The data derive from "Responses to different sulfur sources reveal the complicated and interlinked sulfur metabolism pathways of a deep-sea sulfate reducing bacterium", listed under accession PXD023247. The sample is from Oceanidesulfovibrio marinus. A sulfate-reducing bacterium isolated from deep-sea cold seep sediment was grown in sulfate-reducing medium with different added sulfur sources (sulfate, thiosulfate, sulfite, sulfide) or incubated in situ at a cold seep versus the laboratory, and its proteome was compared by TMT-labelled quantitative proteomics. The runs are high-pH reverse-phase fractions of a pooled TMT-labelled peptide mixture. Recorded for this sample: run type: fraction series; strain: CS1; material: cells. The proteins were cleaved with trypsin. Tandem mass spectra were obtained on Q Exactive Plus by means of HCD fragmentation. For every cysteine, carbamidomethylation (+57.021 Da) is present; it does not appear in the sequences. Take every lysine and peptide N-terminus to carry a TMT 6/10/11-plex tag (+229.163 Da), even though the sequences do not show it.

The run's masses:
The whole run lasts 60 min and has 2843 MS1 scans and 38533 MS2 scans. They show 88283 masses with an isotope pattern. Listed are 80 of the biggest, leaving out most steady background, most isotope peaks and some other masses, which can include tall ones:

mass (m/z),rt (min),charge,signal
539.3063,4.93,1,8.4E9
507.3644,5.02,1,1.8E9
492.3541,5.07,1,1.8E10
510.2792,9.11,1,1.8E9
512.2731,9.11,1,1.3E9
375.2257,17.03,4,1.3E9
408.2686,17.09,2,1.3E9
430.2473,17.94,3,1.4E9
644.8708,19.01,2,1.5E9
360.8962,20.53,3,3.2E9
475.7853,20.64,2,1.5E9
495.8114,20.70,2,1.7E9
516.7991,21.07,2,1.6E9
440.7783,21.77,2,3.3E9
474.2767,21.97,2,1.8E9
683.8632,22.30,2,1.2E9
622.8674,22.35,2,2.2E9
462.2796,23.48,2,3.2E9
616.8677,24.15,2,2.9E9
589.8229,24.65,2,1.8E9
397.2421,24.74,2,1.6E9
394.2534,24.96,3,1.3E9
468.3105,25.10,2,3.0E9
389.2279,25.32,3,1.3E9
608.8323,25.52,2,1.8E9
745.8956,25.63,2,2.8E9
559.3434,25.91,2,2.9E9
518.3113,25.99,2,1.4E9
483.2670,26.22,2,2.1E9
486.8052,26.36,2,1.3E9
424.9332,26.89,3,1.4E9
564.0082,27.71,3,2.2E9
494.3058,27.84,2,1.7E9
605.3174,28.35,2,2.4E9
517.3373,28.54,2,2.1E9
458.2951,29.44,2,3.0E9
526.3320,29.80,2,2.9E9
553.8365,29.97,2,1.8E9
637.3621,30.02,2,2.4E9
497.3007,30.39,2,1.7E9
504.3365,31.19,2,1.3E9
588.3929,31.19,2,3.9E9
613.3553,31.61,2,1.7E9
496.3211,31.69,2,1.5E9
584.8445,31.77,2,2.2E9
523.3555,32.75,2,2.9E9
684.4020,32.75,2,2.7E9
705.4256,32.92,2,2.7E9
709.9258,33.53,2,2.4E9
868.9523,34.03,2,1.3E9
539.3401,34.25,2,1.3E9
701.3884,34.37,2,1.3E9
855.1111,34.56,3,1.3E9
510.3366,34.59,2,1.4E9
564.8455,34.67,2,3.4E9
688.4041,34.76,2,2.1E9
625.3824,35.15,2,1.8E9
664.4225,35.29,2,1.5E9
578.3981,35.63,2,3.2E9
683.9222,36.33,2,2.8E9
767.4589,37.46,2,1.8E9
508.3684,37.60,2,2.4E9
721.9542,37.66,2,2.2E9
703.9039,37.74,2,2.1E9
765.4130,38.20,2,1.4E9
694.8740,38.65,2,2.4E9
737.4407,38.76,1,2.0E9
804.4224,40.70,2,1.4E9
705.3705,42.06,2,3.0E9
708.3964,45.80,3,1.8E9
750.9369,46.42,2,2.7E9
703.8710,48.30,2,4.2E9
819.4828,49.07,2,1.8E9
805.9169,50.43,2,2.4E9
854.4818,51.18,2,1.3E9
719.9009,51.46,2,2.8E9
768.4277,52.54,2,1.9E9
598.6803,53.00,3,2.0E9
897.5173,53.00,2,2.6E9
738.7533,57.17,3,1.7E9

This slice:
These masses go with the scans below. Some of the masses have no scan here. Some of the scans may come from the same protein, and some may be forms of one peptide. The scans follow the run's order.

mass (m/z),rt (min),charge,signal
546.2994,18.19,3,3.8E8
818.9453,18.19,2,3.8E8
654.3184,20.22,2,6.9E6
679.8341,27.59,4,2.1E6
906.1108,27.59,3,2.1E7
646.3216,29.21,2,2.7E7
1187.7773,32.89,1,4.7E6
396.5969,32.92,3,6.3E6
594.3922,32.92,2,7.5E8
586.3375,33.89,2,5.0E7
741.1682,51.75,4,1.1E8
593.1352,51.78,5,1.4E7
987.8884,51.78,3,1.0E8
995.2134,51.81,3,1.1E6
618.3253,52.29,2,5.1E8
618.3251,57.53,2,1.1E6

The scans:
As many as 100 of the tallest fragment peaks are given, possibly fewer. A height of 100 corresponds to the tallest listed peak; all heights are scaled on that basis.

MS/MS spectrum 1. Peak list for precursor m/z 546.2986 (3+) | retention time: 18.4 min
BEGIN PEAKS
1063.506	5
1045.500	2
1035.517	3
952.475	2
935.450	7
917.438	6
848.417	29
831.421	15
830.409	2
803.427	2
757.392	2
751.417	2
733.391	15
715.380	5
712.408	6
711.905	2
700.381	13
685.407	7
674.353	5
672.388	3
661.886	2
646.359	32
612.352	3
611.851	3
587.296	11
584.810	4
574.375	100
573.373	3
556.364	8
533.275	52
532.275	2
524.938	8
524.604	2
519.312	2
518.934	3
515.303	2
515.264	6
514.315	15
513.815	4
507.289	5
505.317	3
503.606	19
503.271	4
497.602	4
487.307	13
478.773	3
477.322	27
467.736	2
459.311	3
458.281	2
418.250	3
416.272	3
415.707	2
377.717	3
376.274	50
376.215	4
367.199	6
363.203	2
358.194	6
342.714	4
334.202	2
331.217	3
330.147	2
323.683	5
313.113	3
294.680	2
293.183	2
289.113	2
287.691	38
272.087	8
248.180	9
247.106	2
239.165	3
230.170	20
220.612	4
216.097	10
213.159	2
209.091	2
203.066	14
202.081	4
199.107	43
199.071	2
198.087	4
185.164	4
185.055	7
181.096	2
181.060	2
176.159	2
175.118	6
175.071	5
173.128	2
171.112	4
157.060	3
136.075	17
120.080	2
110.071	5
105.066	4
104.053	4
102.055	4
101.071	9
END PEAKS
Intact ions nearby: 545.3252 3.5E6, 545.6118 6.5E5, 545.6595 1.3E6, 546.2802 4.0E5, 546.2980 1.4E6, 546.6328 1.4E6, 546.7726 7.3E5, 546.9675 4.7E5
Ranking:
  TSDLSDSQPTK (prob. 0.99)
Source protein: D-galactarate dehydratase (DQK91_14340, A0A6P1ZDD1)
Peak labels: 574.375 -> y3, 533.275 -> b3, 376.274 -> y1, 199.107 -> internal PT, 287.691 -> y3++, 646.359 -> b4, 848.417 -> b6, 477.322 -> y2, 230.170 -> whole tag, 733.391 -> b5, 203.066 -> internal SD, 216.097 -> internal SQ, 101.071 -> immonium Q, 556.364 -> y3-H2O, 185.055 -> internal SD-H2O, 685.407 -> y4-NH3, 935.450 -> b7, 917.438 -> b7-H2O, 515.264 -> b3-H2O, 175.071 -> internal SD-CO, 715.380 -> b5-H2O, 1063.506 -> b8, 342.714 -> y4-H2O++, 171.112 -> internal PT-CO, 198.087 -> internal SQ-H2O, 331.217 -> b1, 418.250 -> b2, 1035.517 -> a8, 239.165 -> y2++, 459.311 -> y2-H2O, 1045.500 -> b8-H2O, 830.409 -> b6-H2O, 181.096 -> internal PT-H2O

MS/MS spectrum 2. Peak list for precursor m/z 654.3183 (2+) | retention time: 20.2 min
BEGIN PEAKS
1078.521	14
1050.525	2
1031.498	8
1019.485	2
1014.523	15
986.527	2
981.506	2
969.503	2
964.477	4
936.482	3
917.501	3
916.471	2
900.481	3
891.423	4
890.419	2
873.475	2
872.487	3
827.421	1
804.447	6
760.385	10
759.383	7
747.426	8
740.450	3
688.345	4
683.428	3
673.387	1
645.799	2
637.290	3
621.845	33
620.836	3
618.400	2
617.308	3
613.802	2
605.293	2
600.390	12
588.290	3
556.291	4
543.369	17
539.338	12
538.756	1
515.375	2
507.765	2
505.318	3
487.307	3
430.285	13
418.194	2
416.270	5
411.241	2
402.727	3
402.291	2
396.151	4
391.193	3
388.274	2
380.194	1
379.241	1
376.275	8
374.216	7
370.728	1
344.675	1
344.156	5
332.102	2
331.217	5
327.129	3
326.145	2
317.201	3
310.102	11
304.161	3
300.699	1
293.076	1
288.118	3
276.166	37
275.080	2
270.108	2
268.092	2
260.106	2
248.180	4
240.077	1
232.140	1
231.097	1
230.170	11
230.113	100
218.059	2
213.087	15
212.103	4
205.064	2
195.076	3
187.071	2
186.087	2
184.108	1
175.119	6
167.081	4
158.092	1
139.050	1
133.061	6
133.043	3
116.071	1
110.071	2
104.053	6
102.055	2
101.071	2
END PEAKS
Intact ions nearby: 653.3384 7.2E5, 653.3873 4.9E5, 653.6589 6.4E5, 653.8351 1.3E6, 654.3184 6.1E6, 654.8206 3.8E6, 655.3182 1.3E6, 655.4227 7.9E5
Ranking:
  TVIGM[+15.9949]GCNPN (prob. 0.99)
Source protein: D-galactarate dehydratase (DQK91_14340, A0A6P1ZDD1)
Peak labels: 230.113 -> y2, 543.369 -> b3, 213.087 -> y2-NH3, 1014.523 -> b8-CH4SO, 1078.521 -> b8, 430.285 -> b2, 600.390 -> b4, 230.170 -> whole tag, 747.426 -> b5, 804.447 -> b6, 104.053 -> immonium M, 133.061 -> y1, 344.156 -> y3, 331.217 -> b1, 964.477 -> b7, 212.103 -> y2-H2O, 327.129 -> y3-NH3, 740.450 -> b6-CH4SO, 683.428 -> b5-CH4SO, 900.481 -> b7-CH4SO, 936.482 -> a7, 133.043 -> immonium C(cam), 645.799 -> p-NH3++, 1050.525 -> a8, 205.064 -> internal GM[+15.9949], 332.102 -> internal GCN, 326.145 -> y3-H2O, 515.375 -> a3, 402.291 -> a2, 275.080 -> internal CN, 218.059 -> internal GC

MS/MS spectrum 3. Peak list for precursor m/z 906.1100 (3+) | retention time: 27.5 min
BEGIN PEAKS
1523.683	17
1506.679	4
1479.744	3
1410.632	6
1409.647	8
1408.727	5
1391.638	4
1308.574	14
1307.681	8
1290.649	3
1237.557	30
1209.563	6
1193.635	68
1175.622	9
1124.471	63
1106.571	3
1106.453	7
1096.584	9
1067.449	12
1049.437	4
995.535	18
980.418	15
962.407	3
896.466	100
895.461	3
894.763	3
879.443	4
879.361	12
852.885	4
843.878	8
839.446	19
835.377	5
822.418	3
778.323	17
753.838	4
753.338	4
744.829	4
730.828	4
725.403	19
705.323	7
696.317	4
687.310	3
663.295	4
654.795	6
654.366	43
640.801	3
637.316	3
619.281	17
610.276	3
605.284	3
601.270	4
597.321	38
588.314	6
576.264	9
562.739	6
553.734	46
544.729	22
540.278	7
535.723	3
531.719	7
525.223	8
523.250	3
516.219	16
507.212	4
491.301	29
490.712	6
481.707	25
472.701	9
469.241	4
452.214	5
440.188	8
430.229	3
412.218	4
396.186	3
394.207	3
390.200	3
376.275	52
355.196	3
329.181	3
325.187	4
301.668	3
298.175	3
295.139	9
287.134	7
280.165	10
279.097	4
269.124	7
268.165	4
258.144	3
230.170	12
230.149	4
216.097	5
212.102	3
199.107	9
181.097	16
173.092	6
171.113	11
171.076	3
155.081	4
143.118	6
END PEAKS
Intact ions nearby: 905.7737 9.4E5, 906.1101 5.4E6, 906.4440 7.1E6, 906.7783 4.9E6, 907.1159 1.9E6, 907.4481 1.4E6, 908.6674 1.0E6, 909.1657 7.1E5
Ranking:
  CGESDTTSGIATNPTVGNAYDK (prob. 0.99)
Source protein: D-galactarate dehydratase (DQK91_14340, A0A6P1ZDD1)
Peak labels: 896.466 -> y6, 1193.635 -> y9, 1124.471 -> b9, 376.275 -> y1, 654.366 -> y3, 597.321 -> y9++, 1237.557 -> b10, 491.301 -> y2, 725.403 -> y4, 839.446 -> y5, 995.535 -> y7, 778.323 -> b5, 1523.683 -> b13, 181.097 -> internal PT-H2O, 980.418 -> b7, 1067.449 -> b8, 230.170 -> whole tag, 171.113 -> internal GI, 280.165 -> internal PTV-H2O, 1096.584 -> y8, 199.107 -> internal PT, 576.264 -> b3, 1175.622 -> y9-H2O, 1409.647 -> b12, 1307.681 -> y10, 1106.453 -> b9-H2O, 540.278 -> y8-NH3++, 287.134 -> internal ATN, 269.124 -> internal ATN-H2O, 173.092 -> internal AT, 143.118 -> internal GI-CO, 1209.563 -> a10, 588.314 -> y9-H2O++, 1408.727 -> y11, 216.097 -> internal TN, 155.081 -> internal AT-H2O, 279.097 -> internal YD, 412.218 -> internal NPTV, 1049.437 -> b8-H2O, 663.295 -> b4, 1391.638 -> b12-H2O, 879.443 -> y6-NH3, 469.241 -> internal PTVGN, 212.102 -> internal NP, 258.144 -> internal SGI, 329.181 -> internal SGIA, 962.407 -> b7-H2O, 355.196 -> internal PTVG, 390.200 -> b1, 298.175 -> internal PTV, 822.418 -> y5-NH3, 1290.649 -> y10-NH3

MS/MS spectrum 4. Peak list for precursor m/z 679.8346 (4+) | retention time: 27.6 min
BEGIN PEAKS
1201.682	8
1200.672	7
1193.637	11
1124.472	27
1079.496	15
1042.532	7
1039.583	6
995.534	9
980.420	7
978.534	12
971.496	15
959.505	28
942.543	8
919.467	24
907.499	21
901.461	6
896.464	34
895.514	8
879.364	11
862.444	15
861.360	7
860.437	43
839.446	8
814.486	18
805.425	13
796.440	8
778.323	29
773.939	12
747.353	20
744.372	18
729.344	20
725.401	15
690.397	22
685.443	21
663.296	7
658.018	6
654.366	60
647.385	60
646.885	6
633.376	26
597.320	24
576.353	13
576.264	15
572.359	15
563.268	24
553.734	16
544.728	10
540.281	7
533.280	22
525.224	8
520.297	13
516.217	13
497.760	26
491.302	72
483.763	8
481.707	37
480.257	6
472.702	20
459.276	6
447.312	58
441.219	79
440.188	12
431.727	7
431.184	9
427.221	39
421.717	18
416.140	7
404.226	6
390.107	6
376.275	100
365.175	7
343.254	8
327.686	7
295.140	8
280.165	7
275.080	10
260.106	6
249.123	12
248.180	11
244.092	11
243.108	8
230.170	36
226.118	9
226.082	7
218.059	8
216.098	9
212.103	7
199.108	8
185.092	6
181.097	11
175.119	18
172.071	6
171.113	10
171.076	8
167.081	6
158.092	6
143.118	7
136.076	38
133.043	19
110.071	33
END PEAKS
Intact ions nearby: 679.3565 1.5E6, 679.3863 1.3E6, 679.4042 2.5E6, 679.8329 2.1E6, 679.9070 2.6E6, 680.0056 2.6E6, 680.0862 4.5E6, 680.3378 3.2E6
Same neutral mass as scan 3, at another charge and at about the same time. Shared peaks include that scan's y2, y3, y4, y5, y6, y7, y9 and y9++.
Ranking:
  CGESDTTSGIATNPTVGNAYDK (prob. 0.99)
Source protein: D-galactarate dehydratase (DQK91_14340, A0A6P1ZDD1)
Peak labels: 376.275 -> y1, 491.302 -> y2, 654.366 -> y3, 860.437 -> y15-NH3++, 136.076 -> immonium Y, 230.170 -> whole tag, 896.464 -> y6, 778.323 -> b5, 1124.472 -> b9, 597.320 -> y9++, 133.043 -> immonium C(cam), 576.264 -> b3, 725.401 -> y4, 879.364 -> b6, 1193.637 -> y9, 995.534 -> y7, 839.446 -> y5, 243.108 -> internal GNA, 980.420 -> b7, 663.296 -> b4, 861.360 -> b6-H2O, 540.281 -> y8-NH3++, 327.686 -> y3++

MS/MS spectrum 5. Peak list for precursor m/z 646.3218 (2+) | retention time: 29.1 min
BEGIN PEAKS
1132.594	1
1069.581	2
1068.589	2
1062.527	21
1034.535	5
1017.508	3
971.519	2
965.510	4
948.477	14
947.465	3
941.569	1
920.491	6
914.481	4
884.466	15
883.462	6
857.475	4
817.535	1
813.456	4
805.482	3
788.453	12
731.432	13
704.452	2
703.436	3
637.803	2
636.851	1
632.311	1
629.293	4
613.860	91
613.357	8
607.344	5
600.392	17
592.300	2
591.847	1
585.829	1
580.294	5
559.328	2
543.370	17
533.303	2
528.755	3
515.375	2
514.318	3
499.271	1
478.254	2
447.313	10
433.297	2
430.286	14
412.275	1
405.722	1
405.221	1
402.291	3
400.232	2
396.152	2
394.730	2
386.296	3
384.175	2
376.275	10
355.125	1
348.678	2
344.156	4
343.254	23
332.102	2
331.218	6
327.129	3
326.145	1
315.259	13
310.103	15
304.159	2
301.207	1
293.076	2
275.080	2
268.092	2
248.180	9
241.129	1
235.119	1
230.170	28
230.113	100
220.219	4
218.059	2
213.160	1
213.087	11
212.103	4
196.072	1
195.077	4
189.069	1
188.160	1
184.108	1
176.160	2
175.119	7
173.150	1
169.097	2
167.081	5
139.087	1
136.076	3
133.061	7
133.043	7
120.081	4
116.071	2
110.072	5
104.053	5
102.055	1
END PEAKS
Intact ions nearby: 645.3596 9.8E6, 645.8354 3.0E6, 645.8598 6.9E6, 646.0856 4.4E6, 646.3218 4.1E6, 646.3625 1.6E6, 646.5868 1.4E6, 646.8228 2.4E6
Compared with scan 2, this peptide measures about 15.99 Da lighter. The peaks in common include that scan's b1, b2, b3, b4, y1, y2 and y3. Moved by the same mass: that scan's b5 to 731.432, b6 to 788.453, b7 to 948.477, b8 to 1062.527.
Ranking:
  TVIGMGCNPN (prob. 0.99)
Source protein: D-galactarate dehydratase (DQK91_14340, A0A6P1ZDD1)
Peak labels: 230.113 -> y2, 230.170 -> whole tag, 1062.527 -> b8, 600.392 -> b4, 543.370 -> b3, 430.286 -> b2, 948.477 -> b7, 731.432 -> b5, 788.453 -> b6, 213.087 -> y2-NH3, 133.061 -> y1, 133.043 -> immonium C(cam), 920.491 -> a7, 331.218 -> b1, 104.053 -> immonium M, 1034.535 -> a8, 212.103 -> y2-H2O, 344.156 -> y3, 703.436 -> a5, 327.129 -> y3-NH3, 402.291 -> a2, 637.803 -> p-NH3++, 332.102 -> internal GCN, 515.375 -> a3, 412.275 -> b2-H2O, 326.145 -> y3-H2O

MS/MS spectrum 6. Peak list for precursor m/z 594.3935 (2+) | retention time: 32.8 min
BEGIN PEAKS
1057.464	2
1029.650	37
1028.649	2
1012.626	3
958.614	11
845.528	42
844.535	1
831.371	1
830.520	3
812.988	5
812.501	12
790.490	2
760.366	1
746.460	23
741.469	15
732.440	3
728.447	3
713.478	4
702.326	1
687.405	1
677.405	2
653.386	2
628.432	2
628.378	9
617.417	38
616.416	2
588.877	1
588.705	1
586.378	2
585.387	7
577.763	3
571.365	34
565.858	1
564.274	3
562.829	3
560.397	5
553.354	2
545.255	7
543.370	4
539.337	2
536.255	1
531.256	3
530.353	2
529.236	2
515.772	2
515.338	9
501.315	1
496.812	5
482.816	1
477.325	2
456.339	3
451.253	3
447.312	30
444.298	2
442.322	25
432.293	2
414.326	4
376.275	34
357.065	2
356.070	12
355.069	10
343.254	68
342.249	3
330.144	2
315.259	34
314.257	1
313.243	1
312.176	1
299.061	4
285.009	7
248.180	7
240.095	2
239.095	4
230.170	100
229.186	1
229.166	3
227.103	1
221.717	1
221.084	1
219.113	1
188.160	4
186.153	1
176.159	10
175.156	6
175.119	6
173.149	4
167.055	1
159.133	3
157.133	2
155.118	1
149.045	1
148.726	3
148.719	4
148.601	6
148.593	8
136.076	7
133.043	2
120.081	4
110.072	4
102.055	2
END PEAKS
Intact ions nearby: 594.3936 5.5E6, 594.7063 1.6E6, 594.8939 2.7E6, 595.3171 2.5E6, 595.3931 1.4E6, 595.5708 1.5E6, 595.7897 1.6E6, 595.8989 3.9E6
Ranking:
  IVEGIAK (prob. 0.99)
Source protein: D-galactarate dehydratase (DQK91_14340, A0A6P1ZDD1)
Peak labels: 230.170 -> whole tag, 343.254 -> b1, 845.528 -> y6, 617.417 -> y4, 315.259 -> a1, 571.365 -> b3, 376.275 -> y1, 447.312 -> y2, 442.322 -> b2, 746.460 -> y5, 741.469 -> b5, 812.501 -> b6, 585.387 -> p-H2O++, 560.397 -> y3, 713.478 -> a5, 414.326 -> a2, 543.370 -> a3, 728.447 -> y5-H2O, 553.354 -> b3-H2O, 102.055 -> immonium E
Probable co-eluting peptide: TLAIPPEEGFGEHR [z=3] - 175.119 -> y1, 312.176 -> y2, 444.298 -> b2, 515.338 -> b3, 702.326 -> y6, 831.371 -> y7, 1057.464 -> y9

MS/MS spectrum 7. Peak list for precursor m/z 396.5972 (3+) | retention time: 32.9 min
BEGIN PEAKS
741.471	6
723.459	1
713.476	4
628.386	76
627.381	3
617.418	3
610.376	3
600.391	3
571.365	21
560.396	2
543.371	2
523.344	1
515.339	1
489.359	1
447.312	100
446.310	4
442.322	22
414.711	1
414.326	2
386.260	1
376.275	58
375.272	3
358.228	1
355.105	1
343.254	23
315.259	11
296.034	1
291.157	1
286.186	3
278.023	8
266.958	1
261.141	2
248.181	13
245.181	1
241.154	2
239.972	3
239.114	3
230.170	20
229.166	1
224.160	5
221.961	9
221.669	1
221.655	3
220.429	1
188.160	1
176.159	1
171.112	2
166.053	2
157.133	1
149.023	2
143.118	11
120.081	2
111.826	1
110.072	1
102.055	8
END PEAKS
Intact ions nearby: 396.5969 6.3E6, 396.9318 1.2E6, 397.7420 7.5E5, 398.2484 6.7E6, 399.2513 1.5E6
Same neutral mass as scan 6, at another charge and at about the same time. The peaks in common include that scan's b1, b2, b3, b5, y1, y2, y3 and y4.
Ranking:
  IVEGIAK (prob. 0.99)
Source protein: D-galactarate dehydratase (DQK91_14340, A0A6P1ZDD1)
Peak labels: 447.312 -> y2, 628.386 -> b4, 376.275 -> y1, 343.254 -> b1, 442.322 -> b2, 571.365 -> b3, 230.170 -> whole tag, 315.259 -> a1, 143.118 -> internal GI-CO, 102.055 -> immonium E, 741.471 -> b5, 224.160 -> y2++, 713.476 -> a5, 617.418 -> y4, 610.376 -> b4-H2O, 600.391 -> y4-NH3, 543.371 -> a3, 414.326 -> a2, 171.112 -> internal GI, 560.396 -> y3, 723.459 -> b5-H2O

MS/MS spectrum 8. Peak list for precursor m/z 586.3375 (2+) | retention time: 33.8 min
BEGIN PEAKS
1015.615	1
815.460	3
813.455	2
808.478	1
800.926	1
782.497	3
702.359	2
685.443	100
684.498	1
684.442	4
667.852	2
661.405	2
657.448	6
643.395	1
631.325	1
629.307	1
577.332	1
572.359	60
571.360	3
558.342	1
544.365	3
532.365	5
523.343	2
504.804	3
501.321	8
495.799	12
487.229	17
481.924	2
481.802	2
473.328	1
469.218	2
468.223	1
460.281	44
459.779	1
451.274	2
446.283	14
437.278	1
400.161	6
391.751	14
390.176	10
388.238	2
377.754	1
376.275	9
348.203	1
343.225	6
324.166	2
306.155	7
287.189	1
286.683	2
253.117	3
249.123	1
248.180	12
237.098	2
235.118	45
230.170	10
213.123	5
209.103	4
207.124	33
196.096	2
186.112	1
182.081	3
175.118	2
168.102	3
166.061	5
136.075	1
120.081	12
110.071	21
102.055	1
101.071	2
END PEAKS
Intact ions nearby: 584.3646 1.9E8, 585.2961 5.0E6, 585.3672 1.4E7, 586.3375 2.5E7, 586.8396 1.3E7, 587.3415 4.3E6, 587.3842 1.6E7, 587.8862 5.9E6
Ranking:
  GTLALPHAY (prob. 0.90)
  GTIALPHAY (prob. 0.05)
I/L variants: identical fragment masses.
Source protein: D-galactarate dehydratase (DQK91_14340, A0A6P1ZDD1)
Peak labels for the first candidate: 685.443 -> b5, 572.359 -> b4, 235.118 -> internal PH, 460.281 -> b7++, 207.124 -> internal PH-CO, 110.071 -> immonium H, 487.229 -> y4, 495.799 -> b8++, 390.176 -> y3, 230.170 -> whole tag, 501.321 -> b3, 306.155 -> internal PHA, 657.448 -> a5, 209.103 -> internal HA, 782.497 -> b6, 253.117 -> y2, 544.365 -> a4, 182.081 -> y1, 469.218 -> y4-H2O, 388.238 -> b2, 451.274 -> b7-H2O++, 473.328 -> a3, 136.075 -> immonium Y, 287.189 -> b1, 577.332 -> p-H2O++, 348.203 -> internal LPH

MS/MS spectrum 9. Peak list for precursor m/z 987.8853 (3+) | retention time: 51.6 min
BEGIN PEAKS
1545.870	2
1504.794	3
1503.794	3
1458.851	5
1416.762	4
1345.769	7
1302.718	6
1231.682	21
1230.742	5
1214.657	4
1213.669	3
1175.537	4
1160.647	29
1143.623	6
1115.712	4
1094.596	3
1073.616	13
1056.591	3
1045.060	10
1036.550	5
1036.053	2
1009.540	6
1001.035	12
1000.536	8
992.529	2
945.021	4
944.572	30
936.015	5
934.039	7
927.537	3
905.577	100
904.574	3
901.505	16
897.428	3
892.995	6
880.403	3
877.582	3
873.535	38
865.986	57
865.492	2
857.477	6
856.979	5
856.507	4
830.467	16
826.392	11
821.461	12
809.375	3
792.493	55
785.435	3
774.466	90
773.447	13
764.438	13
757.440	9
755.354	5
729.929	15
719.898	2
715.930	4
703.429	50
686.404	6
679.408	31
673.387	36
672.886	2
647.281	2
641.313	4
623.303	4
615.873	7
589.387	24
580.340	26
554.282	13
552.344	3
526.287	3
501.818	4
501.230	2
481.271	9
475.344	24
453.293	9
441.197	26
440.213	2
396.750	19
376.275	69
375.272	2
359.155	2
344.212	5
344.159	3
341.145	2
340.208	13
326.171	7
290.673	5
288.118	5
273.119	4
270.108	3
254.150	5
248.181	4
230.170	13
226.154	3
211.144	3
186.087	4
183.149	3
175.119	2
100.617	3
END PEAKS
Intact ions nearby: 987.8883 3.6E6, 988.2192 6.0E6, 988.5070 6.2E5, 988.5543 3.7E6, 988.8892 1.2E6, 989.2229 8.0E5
Ranking:
  NHVVILPLDDLSNAASEAVANNVK (prob. 0.99)
Source protein: D-galactarate dehydratase (DQK91_14340, A0A6P1ZDD1)
Peak labels: 905.577 -> b6, 774.466 -> y5, 376.275 -> y1, 865.986 -> b14++, 792.493 -> b5, 703.429 -> y4, 873.535 -> y6, 673.387 -> b10++, 679.408 -> b4, 944.572 -> y7, 1160.647 -> y9, 580.340 -> b3, 441.197 -> internal PLDD, 475.344 -> y2, 589.387 -> y3, 1231.682 -> y10, 396.750 -> b5++, 901.505 -> b15++, 830.467 -> b13++, 729.929 -> b11++, 764.438 -> b12-H2O++, 1073.616 -> y8, 230.170 -> whole tag, 554.282 -> internal PLDDL, 340.208 -> b4++, 773.447 -> b12++, 821.461 -> b13-H2O++, 1001.035 -> b17-NH3++, 1045.060 -> b18++, 481.271 -> b2, 453.293 -> b6++, 757.440 -> y5-NH3, 1000.536 -> b17-H2O++, 326.171 -> internal PLD, 615.873 -> b9++, 1345.769 -> b10, 892.995 -> b15-NH3++, 1143.623 -> y9-NH3, 857.477 -> b14-NH3++, 686.404 -> y4-NH3, 1009.540 -> b17++, 1302.718 -> y11, 288.118 -> internal ASE, 936.015 -> b16-H2O++, 290.673 -> b3++, 1230.742 -> b9, 344.212 -> b1, 856.979 -> b14-H2O++, 1036.550 -> b18-NH3++, 1458.851 -> b11, 856.507 -> y6-NH3, 945.021 -> b16++, 1416.762 -> y12, 273.119 -> internal SNA, 186.087 -> internal NA, 641.313 -> internal PLDDLS, 1214.657 -> y10-NH3, 1115.712 -> b8, 501.818 -> b7++, 1504.794 -> y13 iso1, 211.144 -> internal LP, 927.537 -> y7-NH3, 183.149 -> internal LP-CO, 1094.596 -> b19++, 1056.591 -> y8-NH3, 877.582 -> a6, 552.344 -> a3, 1503.794 -> y13, 270.108 -> internal ASE-H2O, 1213.669 -> y10-H2O, 359.155 -> internal AASE, 1545.870 -> b12, 1036.053 -> b18-H2O++

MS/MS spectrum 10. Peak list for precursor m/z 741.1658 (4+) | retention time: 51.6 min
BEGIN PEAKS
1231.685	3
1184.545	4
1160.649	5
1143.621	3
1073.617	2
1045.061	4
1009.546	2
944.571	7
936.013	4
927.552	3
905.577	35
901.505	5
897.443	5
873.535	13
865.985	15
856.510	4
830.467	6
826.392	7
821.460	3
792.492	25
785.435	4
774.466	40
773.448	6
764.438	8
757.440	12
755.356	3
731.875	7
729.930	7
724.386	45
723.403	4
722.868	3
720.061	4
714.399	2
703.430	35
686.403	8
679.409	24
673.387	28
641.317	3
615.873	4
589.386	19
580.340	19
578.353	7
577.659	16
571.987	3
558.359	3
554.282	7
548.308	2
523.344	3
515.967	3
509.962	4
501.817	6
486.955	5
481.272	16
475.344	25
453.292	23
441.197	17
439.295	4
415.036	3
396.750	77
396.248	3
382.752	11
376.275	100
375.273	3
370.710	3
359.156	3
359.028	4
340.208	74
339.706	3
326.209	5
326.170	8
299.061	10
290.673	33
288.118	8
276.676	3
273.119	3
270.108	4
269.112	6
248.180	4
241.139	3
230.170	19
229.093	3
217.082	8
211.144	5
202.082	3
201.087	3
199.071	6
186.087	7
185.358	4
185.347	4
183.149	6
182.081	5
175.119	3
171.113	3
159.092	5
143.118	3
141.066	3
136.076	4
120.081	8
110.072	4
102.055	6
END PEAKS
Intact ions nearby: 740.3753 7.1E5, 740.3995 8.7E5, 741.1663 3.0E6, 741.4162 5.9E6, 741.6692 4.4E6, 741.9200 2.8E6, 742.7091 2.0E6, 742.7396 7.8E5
Same neutral mass as scan 9, at another charge and at about the same time. Recurring here: that scan's y3, y4, y5, y6, y7, y8, y9 and y10.
Ranking:
  NHVVILPLDDLSNAASEAVANNVK (prob. 0.99)
Source protein: D-galactarate dehydratase (DQK91_14340, A0A6P1ZDD1)
Peak labels: 376.275 -> y1, 396.750 -> b5++, 340.208 -> b4++, 774.466 -> y5, 905.577 -> b6, 703.430 -> y4, 290.673 -> b3++, 673.387 -> b10++, 475.344 -> y2, 792.492 -> b5, 679.409 -> b4, 453.292 -> b6++, 230.170 -> whole tag, 580.340 -> b3, 589.386 -> y3, 441.197 -> internal PLDD, 481.272 -> b2, 865.985 -> b14++, 873.535 -> y6, 757.440 -> y5-NH3, 686.403 -> y4-NH3, 288.118 -> internal ASE, 326.170 -> internal PLD, 764.438 -> b12-H2O++, 217.082 -> internal SE, 729.930 -> b11++, 186.087 -> internal NA, 554.282 -> internal PLDDL, 944.571 -> y7, 199.071 -> internal SE-H2O, 102.055 -> immonium E, 773.448 -> b12++, 830.467 -> b13++, 501.817 -> b7++, 183.149 -> internal LP-CO, 1160.649 -> y9, 211.144 -> internal LP, 901.505 -> b15++, 856.510 -> y6-NH3, 615.873 -> b9++, 1045.061 -> b18++, 270.108 -> internal ASE-H2O, 110.072 -> immonium H, 936.013 -> b16-H2O++, 241.139 -> b2++, 821.460 -> b13-H2O++, 171.113 -> internal AV, 1231.685 -> y10, 558.359 -> b8++, 143.118 -> internal AV-CO, 201.087 -> internal EA, 229.093 -> internal NN, 273.119 -> internal SNA, 927.552 -> y7-NH3, 1143.621 -> y9-NH3, 641.317 -> internal PLDDLS, 202.082 -> internal SN, 359.156 -> internal AASE, 1009.546 -> b17++, 1073.617 -> y8

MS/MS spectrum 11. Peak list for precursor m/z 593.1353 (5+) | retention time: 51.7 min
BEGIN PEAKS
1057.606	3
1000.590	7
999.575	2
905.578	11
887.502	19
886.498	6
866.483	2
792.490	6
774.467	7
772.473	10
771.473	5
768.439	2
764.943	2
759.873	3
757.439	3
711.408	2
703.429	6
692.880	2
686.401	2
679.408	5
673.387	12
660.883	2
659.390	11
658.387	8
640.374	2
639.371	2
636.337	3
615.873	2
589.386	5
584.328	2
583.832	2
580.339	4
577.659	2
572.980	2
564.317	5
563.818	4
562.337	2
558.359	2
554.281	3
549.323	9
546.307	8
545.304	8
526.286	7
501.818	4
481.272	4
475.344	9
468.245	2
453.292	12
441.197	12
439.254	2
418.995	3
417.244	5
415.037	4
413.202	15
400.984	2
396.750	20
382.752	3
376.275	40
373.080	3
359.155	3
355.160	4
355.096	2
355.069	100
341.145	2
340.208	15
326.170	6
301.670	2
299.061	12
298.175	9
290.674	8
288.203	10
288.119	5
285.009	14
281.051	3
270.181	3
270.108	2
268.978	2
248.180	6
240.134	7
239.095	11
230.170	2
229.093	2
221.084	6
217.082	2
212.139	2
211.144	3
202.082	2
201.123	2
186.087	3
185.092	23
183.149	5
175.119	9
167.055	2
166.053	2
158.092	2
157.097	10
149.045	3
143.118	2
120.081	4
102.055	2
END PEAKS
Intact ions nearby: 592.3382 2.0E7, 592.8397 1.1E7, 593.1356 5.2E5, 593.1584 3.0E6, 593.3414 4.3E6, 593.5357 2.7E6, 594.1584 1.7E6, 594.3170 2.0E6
Same neutral mass as scan 10, at another charge and at about the same time. The peaks in common include scan 10's b8++, b9++, b10++, y1, y2, y3, y4 and y5.
Ranking:
  NHVVILPLDDLSNAASEAVANNVK (prob. 0.99)
Source protein: D-galactarate dehydratase (DQK91_14340, A0A6P1ZDD1)
Peak labels: 376.275 -> y1, 396.750 -> b5++, 340.208 -> b4++, 453.292 -> b6++, 441.197 -> internal PLDD, 673.387 -> b10++, 905.578 -> b6, 475.344 -> y2, 290.674 -> b3++, 774.467 -> y5, 792.490 -> b5, 326.170 -> internal PLD, 703.429 -> y4, 589.386 -> y3, 679.408 -> b4, 288.119 -> internal ASE, 481.272 -> b2, 580.339 -> b3, 501.818 -> b7++, 359.155 -> internal AASE, 757.439 -> y5-NH3, 554.281 -> internal PLDDL, 230.170 -> whole tag, 102.055 -> immonium E, 270.108 -> internal ASE-H2O, 558.359 -> b8++, 686.401 -> y4-NH3, 439.254 -> internal LPLD, 615.873 -> b9++

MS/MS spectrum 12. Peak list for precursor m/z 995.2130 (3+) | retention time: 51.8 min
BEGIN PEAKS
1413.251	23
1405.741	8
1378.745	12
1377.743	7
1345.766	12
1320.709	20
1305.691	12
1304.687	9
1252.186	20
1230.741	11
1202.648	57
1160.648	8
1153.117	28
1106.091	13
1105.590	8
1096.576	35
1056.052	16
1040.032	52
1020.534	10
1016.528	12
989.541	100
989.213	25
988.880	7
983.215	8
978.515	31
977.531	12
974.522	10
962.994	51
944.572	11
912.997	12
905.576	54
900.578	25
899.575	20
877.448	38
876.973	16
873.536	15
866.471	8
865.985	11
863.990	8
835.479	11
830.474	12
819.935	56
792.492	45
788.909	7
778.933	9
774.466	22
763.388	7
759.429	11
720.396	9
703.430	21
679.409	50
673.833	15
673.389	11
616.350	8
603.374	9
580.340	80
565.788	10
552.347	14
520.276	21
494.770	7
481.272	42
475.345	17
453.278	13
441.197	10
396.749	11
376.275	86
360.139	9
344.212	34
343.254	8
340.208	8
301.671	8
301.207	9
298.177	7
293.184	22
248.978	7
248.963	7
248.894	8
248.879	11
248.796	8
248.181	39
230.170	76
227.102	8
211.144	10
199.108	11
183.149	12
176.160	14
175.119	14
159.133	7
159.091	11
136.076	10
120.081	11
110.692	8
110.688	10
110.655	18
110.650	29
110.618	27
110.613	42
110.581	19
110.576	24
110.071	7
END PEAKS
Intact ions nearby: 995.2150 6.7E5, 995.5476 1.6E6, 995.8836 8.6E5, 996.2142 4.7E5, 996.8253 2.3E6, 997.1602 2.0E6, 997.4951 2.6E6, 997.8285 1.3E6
Ranking: none found

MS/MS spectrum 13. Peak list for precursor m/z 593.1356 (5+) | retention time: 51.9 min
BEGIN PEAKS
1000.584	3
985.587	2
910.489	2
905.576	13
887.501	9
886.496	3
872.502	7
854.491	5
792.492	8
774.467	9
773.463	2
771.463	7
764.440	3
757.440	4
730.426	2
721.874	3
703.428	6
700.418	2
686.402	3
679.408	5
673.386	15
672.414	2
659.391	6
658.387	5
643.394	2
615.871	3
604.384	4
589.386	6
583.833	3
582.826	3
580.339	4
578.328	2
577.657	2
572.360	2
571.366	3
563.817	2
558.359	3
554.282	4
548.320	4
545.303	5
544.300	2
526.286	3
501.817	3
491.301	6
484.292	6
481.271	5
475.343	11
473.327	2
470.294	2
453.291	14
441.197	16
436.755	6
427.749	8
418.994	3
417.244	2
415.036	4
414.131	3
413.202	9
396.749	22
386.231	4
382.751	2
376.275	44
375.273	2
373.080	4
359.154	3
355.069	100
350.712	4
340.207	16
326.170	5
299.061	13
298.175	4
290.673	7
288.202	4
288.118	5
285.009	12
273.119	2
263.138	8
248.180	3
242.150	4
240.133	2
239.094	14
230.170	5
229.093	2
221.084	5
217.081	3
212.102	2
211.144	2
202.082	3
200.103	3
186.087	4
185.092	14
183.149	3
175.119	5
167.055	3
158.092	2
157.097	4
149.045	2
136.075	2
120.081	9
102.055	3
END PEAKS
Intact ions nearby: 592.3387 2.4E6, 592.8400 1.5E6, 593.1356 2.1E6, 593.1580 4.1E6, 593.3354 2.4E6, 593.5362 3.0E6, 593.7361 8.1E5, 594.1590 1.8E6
Same precursor as scan 11 and at about the same time. Shared peaks include scan 11's b8++, b9++, b10++, y1, y2, y3, y4 and y5.
Ranking:
  NHVVILPLDDLSNAASEAVANNVK (prob. 0.99)
Source protein: D-galactarate dehydratase (DQK91_14340, A0A6P1ZDD1)
Peak labels: 376.275 -> y1, 396.749 -> b5++, 340.207 -> b4++, 441.197 -> internal PLDD, 673.386 -> b10++, 453.291 -> b6++, 905.576 -> b6, 475.343 -> y2, 774.467 -> y5, 792.492 -> b5, 290.673 -> b3++, 703.428 -> y4, 589.386 -> y3, 326.170 -> internal PLD, 679.408 -> b4, 288.118 -> internal ASE, 230.170 -> whole tag, 481.271 -> b2, 757.440 -> y5-NH3, 580.339 -> b3, 554.282 -> internal PLDDL, 242.150 -> internal AVA, 686.402 -> y4-NH3, 102.055 -> immonium E, 501.817 -> b7++, 558.359 -> b8++, 764.440 -> b12-H2O++, 359.154 -> internal AASE, 615.871 -> b9++, 273.119 -> internal SNA, 572.360 -> y3-NH3

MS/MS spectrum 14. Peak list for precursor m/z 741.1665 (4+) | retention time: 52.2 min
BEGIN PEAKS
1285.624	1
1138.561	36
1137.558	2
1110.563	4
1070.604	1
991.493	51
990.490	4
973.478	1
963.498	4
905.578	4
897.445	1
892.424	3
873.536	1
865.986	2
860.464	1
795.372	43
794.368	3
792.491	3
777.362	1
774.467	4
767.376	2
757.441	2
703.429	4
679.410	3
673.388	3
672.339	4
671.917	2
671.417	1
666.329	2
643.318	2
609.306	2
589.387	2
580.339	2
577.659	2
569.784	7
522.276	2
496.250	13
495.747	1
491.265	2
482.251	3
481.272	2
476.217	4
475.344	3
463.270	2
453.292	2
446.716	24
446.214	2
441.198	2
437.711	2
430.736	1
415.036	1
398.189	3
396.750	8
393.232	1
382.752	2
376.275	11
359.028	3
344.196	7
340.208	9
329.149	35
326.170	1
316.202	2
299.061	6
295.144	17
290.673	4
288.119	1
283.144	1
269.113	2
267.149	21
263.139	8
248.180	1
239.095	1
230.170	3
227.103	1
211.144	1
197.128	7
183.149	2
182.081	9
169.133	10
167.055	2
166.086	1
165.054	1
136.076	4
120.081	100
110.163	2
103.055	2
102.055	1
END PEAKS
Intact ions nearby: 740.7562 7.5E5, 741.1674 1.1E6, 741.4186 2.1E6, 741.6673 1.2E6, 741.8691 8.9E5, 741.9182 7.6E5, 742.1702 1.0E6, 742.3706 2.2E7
The same precursor as scan 10. The peaks in common include that scan's b10++, b14++, y1, y2, y3, y4, y5 and y6.
Ranking:
  NHVVILPLDDLSNAASEAVANNVK (prob. 0.90)
Source protein: D-galactarate dehydratase (DQK91_14340, A0A6P1ZDD1)
Peak labels: 376.275 -> y1, 340.208 -> b4++, 396.750 -> b5++, 905.578 -> b6, 774.467 -> y5, 290.673 -> b3++, 703.429 -> y4, 475.344 -> y2, 230.170 -> whole tag, 673.388 -> b10++, 792.491 -> b5, 679.410 -> b4, 453.292 -> b6++, 589.387 -> y3, 580.339 -> b3, 481.272 -> b2, 757.441 -> y5-NH3, 865.986 -> b14++, 873.536 -> y6, 102.055 -> immonium E

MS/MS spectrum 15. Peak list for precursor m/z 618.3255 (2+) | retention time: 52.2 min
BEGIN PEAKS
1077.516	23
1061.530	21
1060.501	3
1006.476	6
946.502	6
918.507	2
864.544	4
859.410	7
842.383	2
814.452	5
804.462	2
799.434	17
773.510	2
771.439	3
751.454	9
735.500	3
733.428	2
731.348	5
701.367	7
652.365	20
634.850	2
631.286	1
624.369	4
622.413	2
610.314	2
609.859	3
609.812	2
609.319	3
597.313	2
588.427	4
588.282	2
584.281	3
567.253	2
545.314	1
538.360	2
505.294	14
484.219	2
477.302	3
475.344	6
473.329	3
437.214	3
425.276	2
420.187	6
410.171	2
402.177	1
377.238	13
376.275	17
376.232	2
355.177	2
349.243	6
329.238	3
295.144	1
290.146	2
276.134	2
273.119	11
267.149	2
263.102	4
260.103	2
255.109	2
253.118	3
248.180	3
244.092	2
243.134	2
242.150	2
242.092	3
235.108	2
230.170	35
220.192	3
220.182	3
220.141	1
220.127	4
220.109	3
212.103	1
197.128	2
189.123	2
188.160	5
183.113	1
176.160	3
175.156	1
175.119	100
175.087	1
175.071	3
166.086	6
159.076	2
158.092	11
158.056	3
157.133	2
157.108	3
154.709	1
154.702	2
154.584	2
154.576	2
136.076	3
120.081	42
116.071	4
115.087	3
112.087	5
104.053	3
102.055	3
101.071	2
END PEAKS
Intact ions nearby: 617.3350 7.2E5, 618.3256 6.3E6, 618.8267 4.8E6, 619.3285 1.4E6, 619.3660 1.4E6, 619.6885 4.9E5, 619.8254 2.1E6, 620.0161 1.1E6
Ranking:
  FQFFFDR (prob. 0.99)
Source protein: D-galactarate dehydratase (DQK91_14340, A0A6P1ZDD1)
Peak labels: 175.119 -> y1, 120.081 -> immonium F, 230.170 -> whole tag, 1061.530 -> b6, 652.365 -> b3, 799.434 -> b4, 505.294 -> b2, 377.238 -> b1, 273.119 -> y2-NH3, 158.092 -> y1-NH3, 859.410 -> y6, 349.243 -> a1, 420.187 -> y3-NH3, 946.502 -> b5, 112.087 -> immonium R-NH3, 731.348 -> y5, 263.102 -> internal FD, 624.369 -> a3, 584.281 -> y4, 771.439 -> a4, 609.319 -> p-H2O++, 477.302 -> a2, 157.108 -> y1-H2O, 437.214 -> y3, 267.149 -> internal FF-CO, 290.146 -> y2, 101.071 -> immonium Q, 842.383 -> y6-NH3, 610.314 -> p-NH3++ iso1, 235.108 -> internal FD-CO, 410.171 -> internal FFD, 918.507 -> a5, 276.134 -> internal QF, 609.812 -> p-NH3++, 567.253 -> y4-NH3, 295.144 -> internal FF

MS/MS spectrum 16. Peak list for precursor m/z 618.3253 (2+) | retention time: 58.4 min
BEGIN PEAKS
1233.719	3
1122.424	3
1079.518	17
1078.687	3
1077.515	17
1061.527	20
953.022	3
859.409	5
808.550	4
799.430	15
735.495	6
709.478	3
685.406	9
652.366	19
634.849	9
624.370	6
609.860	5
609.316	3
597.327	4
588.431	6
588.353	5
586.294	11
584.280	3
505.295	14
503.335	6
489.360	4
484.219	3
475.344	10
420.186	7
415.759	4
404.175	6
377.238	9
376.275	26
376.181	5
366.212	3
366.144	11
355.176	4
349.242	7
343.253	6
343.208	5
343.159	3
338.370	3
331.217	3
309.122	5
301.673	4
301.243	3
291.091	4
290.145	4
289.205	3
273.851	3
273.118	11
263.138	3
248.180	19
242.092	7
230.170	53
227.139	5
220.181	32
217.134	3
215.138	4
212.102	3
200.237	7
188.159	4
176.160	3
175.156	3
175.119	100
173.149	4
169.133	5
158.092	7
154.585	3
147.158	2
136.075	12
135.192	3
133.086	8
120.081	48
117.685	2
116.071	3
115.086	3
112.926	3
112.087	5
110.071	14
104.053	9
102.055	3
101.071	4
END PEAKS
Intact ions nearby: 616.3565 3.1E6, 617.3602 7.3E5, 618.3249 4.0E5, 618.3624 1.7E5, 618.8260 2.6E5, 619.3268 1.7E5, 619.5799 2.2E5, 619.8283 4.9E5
Same precursor as scan 15, but 6 min later. The peaks in common include scan 15's b2, b3, b4, b6, y1, y2, y4 and y6.
Ranking:
  FQFFFDR (prob. 0.98)
Source protein: D-galactarate dehydratase (DQK91_14340, A0A6P1ZDD1)
Peak labels: 175.119 -> y1, 230.170 -> whole tag, 120.081 -> immonium F, 1061.527 -> b6, 652.366 -> b3, 799.430 -> b4, 505.295 -> b2, 273.118 -> y2-NH3, 377.238 -> b1, 349.242 -> a1, 420.186 -> y3-NH3, 158.092 -> y1-NH3, 624.370 -> a3, 112.087 -> immonium R-NH3, 859.409 -> y6, 290.145 -> y2, 101.071 -> immonium Q, 609.316 -> p-H2O++, 584.280 -> y4

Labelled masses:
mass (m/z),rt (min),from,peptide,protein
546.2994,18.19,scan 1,TSDLSDSQPTK,D-galactarate dehydratase (A0A6P1ZDD1)
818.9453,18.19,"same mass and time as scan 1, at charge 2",TSDLSDSQPTK,D-galactarate dehydratase (A0A6P1ZDD1)
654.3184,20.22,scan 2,TVIGM[+15.9949]GCNPN,D-galactarate dehydratase (A0A6P1ZDD1)
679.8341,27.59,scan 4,CGESDTTSGIATNPTVGNAYDK,D-galactarate dehydratase (A0A6P1ZDD1)
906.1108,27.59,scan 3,CGESDTTSGIATNPTVGNAYDK,D-galactarate dehydratase (A0A6P1ZDD1)
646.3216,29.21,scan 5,TVIGMGCNPN,D-galactarate dehydratase (A0A6P1ZDD1)
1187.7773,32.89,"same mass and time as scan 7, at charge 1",IVEGIAK,D-galactarate dehydratase (A0A6P1ZDD1)
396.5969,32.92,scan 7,IVEGIAK,D-galactarate dehydratase (A0A6P1ZDD1)
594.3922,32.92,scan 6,IVEGIAK,D-galactarate dehydratase (A0A6P1ZDD1)
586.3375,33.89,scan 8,GTLALPHAY,D-galactarate dehydratase (A0A6P1ZDD1)
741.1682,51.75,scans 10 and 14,NHVVILPLDDLSNAASEAVANNVK,D-galactarate dehydratase (A0A6P1ZDD1)
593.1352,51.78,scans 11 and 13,NHVVILPLDDLSNAASEAVANNVK,D-galactarate dehydratase (A0A6P1ZDD1)
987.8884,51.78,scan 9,NHVVILPLDDLSNAASEAVANNVK,D-galactarate dehydratase (A0A6P1ZDD1)
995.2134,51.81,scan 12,unknown,-
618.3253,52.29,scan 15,FQFFFDR,D-galactarate dehydratase (A0A6P1ZDD1)
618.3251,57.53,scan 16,FQFFFDR,D-galactarate dehydratase (A0A6P1ZDD1)

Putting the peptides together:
- Scans 1, 2, 3, 4, 5, 6, 7, 8, 9, 10, 11, 13, 14, 15 and 16: 7 peptides of D-galactarate dehydratase (DQK91_14340, A0A6P1ZDD1). These scans cover residues 19-51, 66-75, 92-98, 150-171, 207-213 and 223-233 of its 386 residues.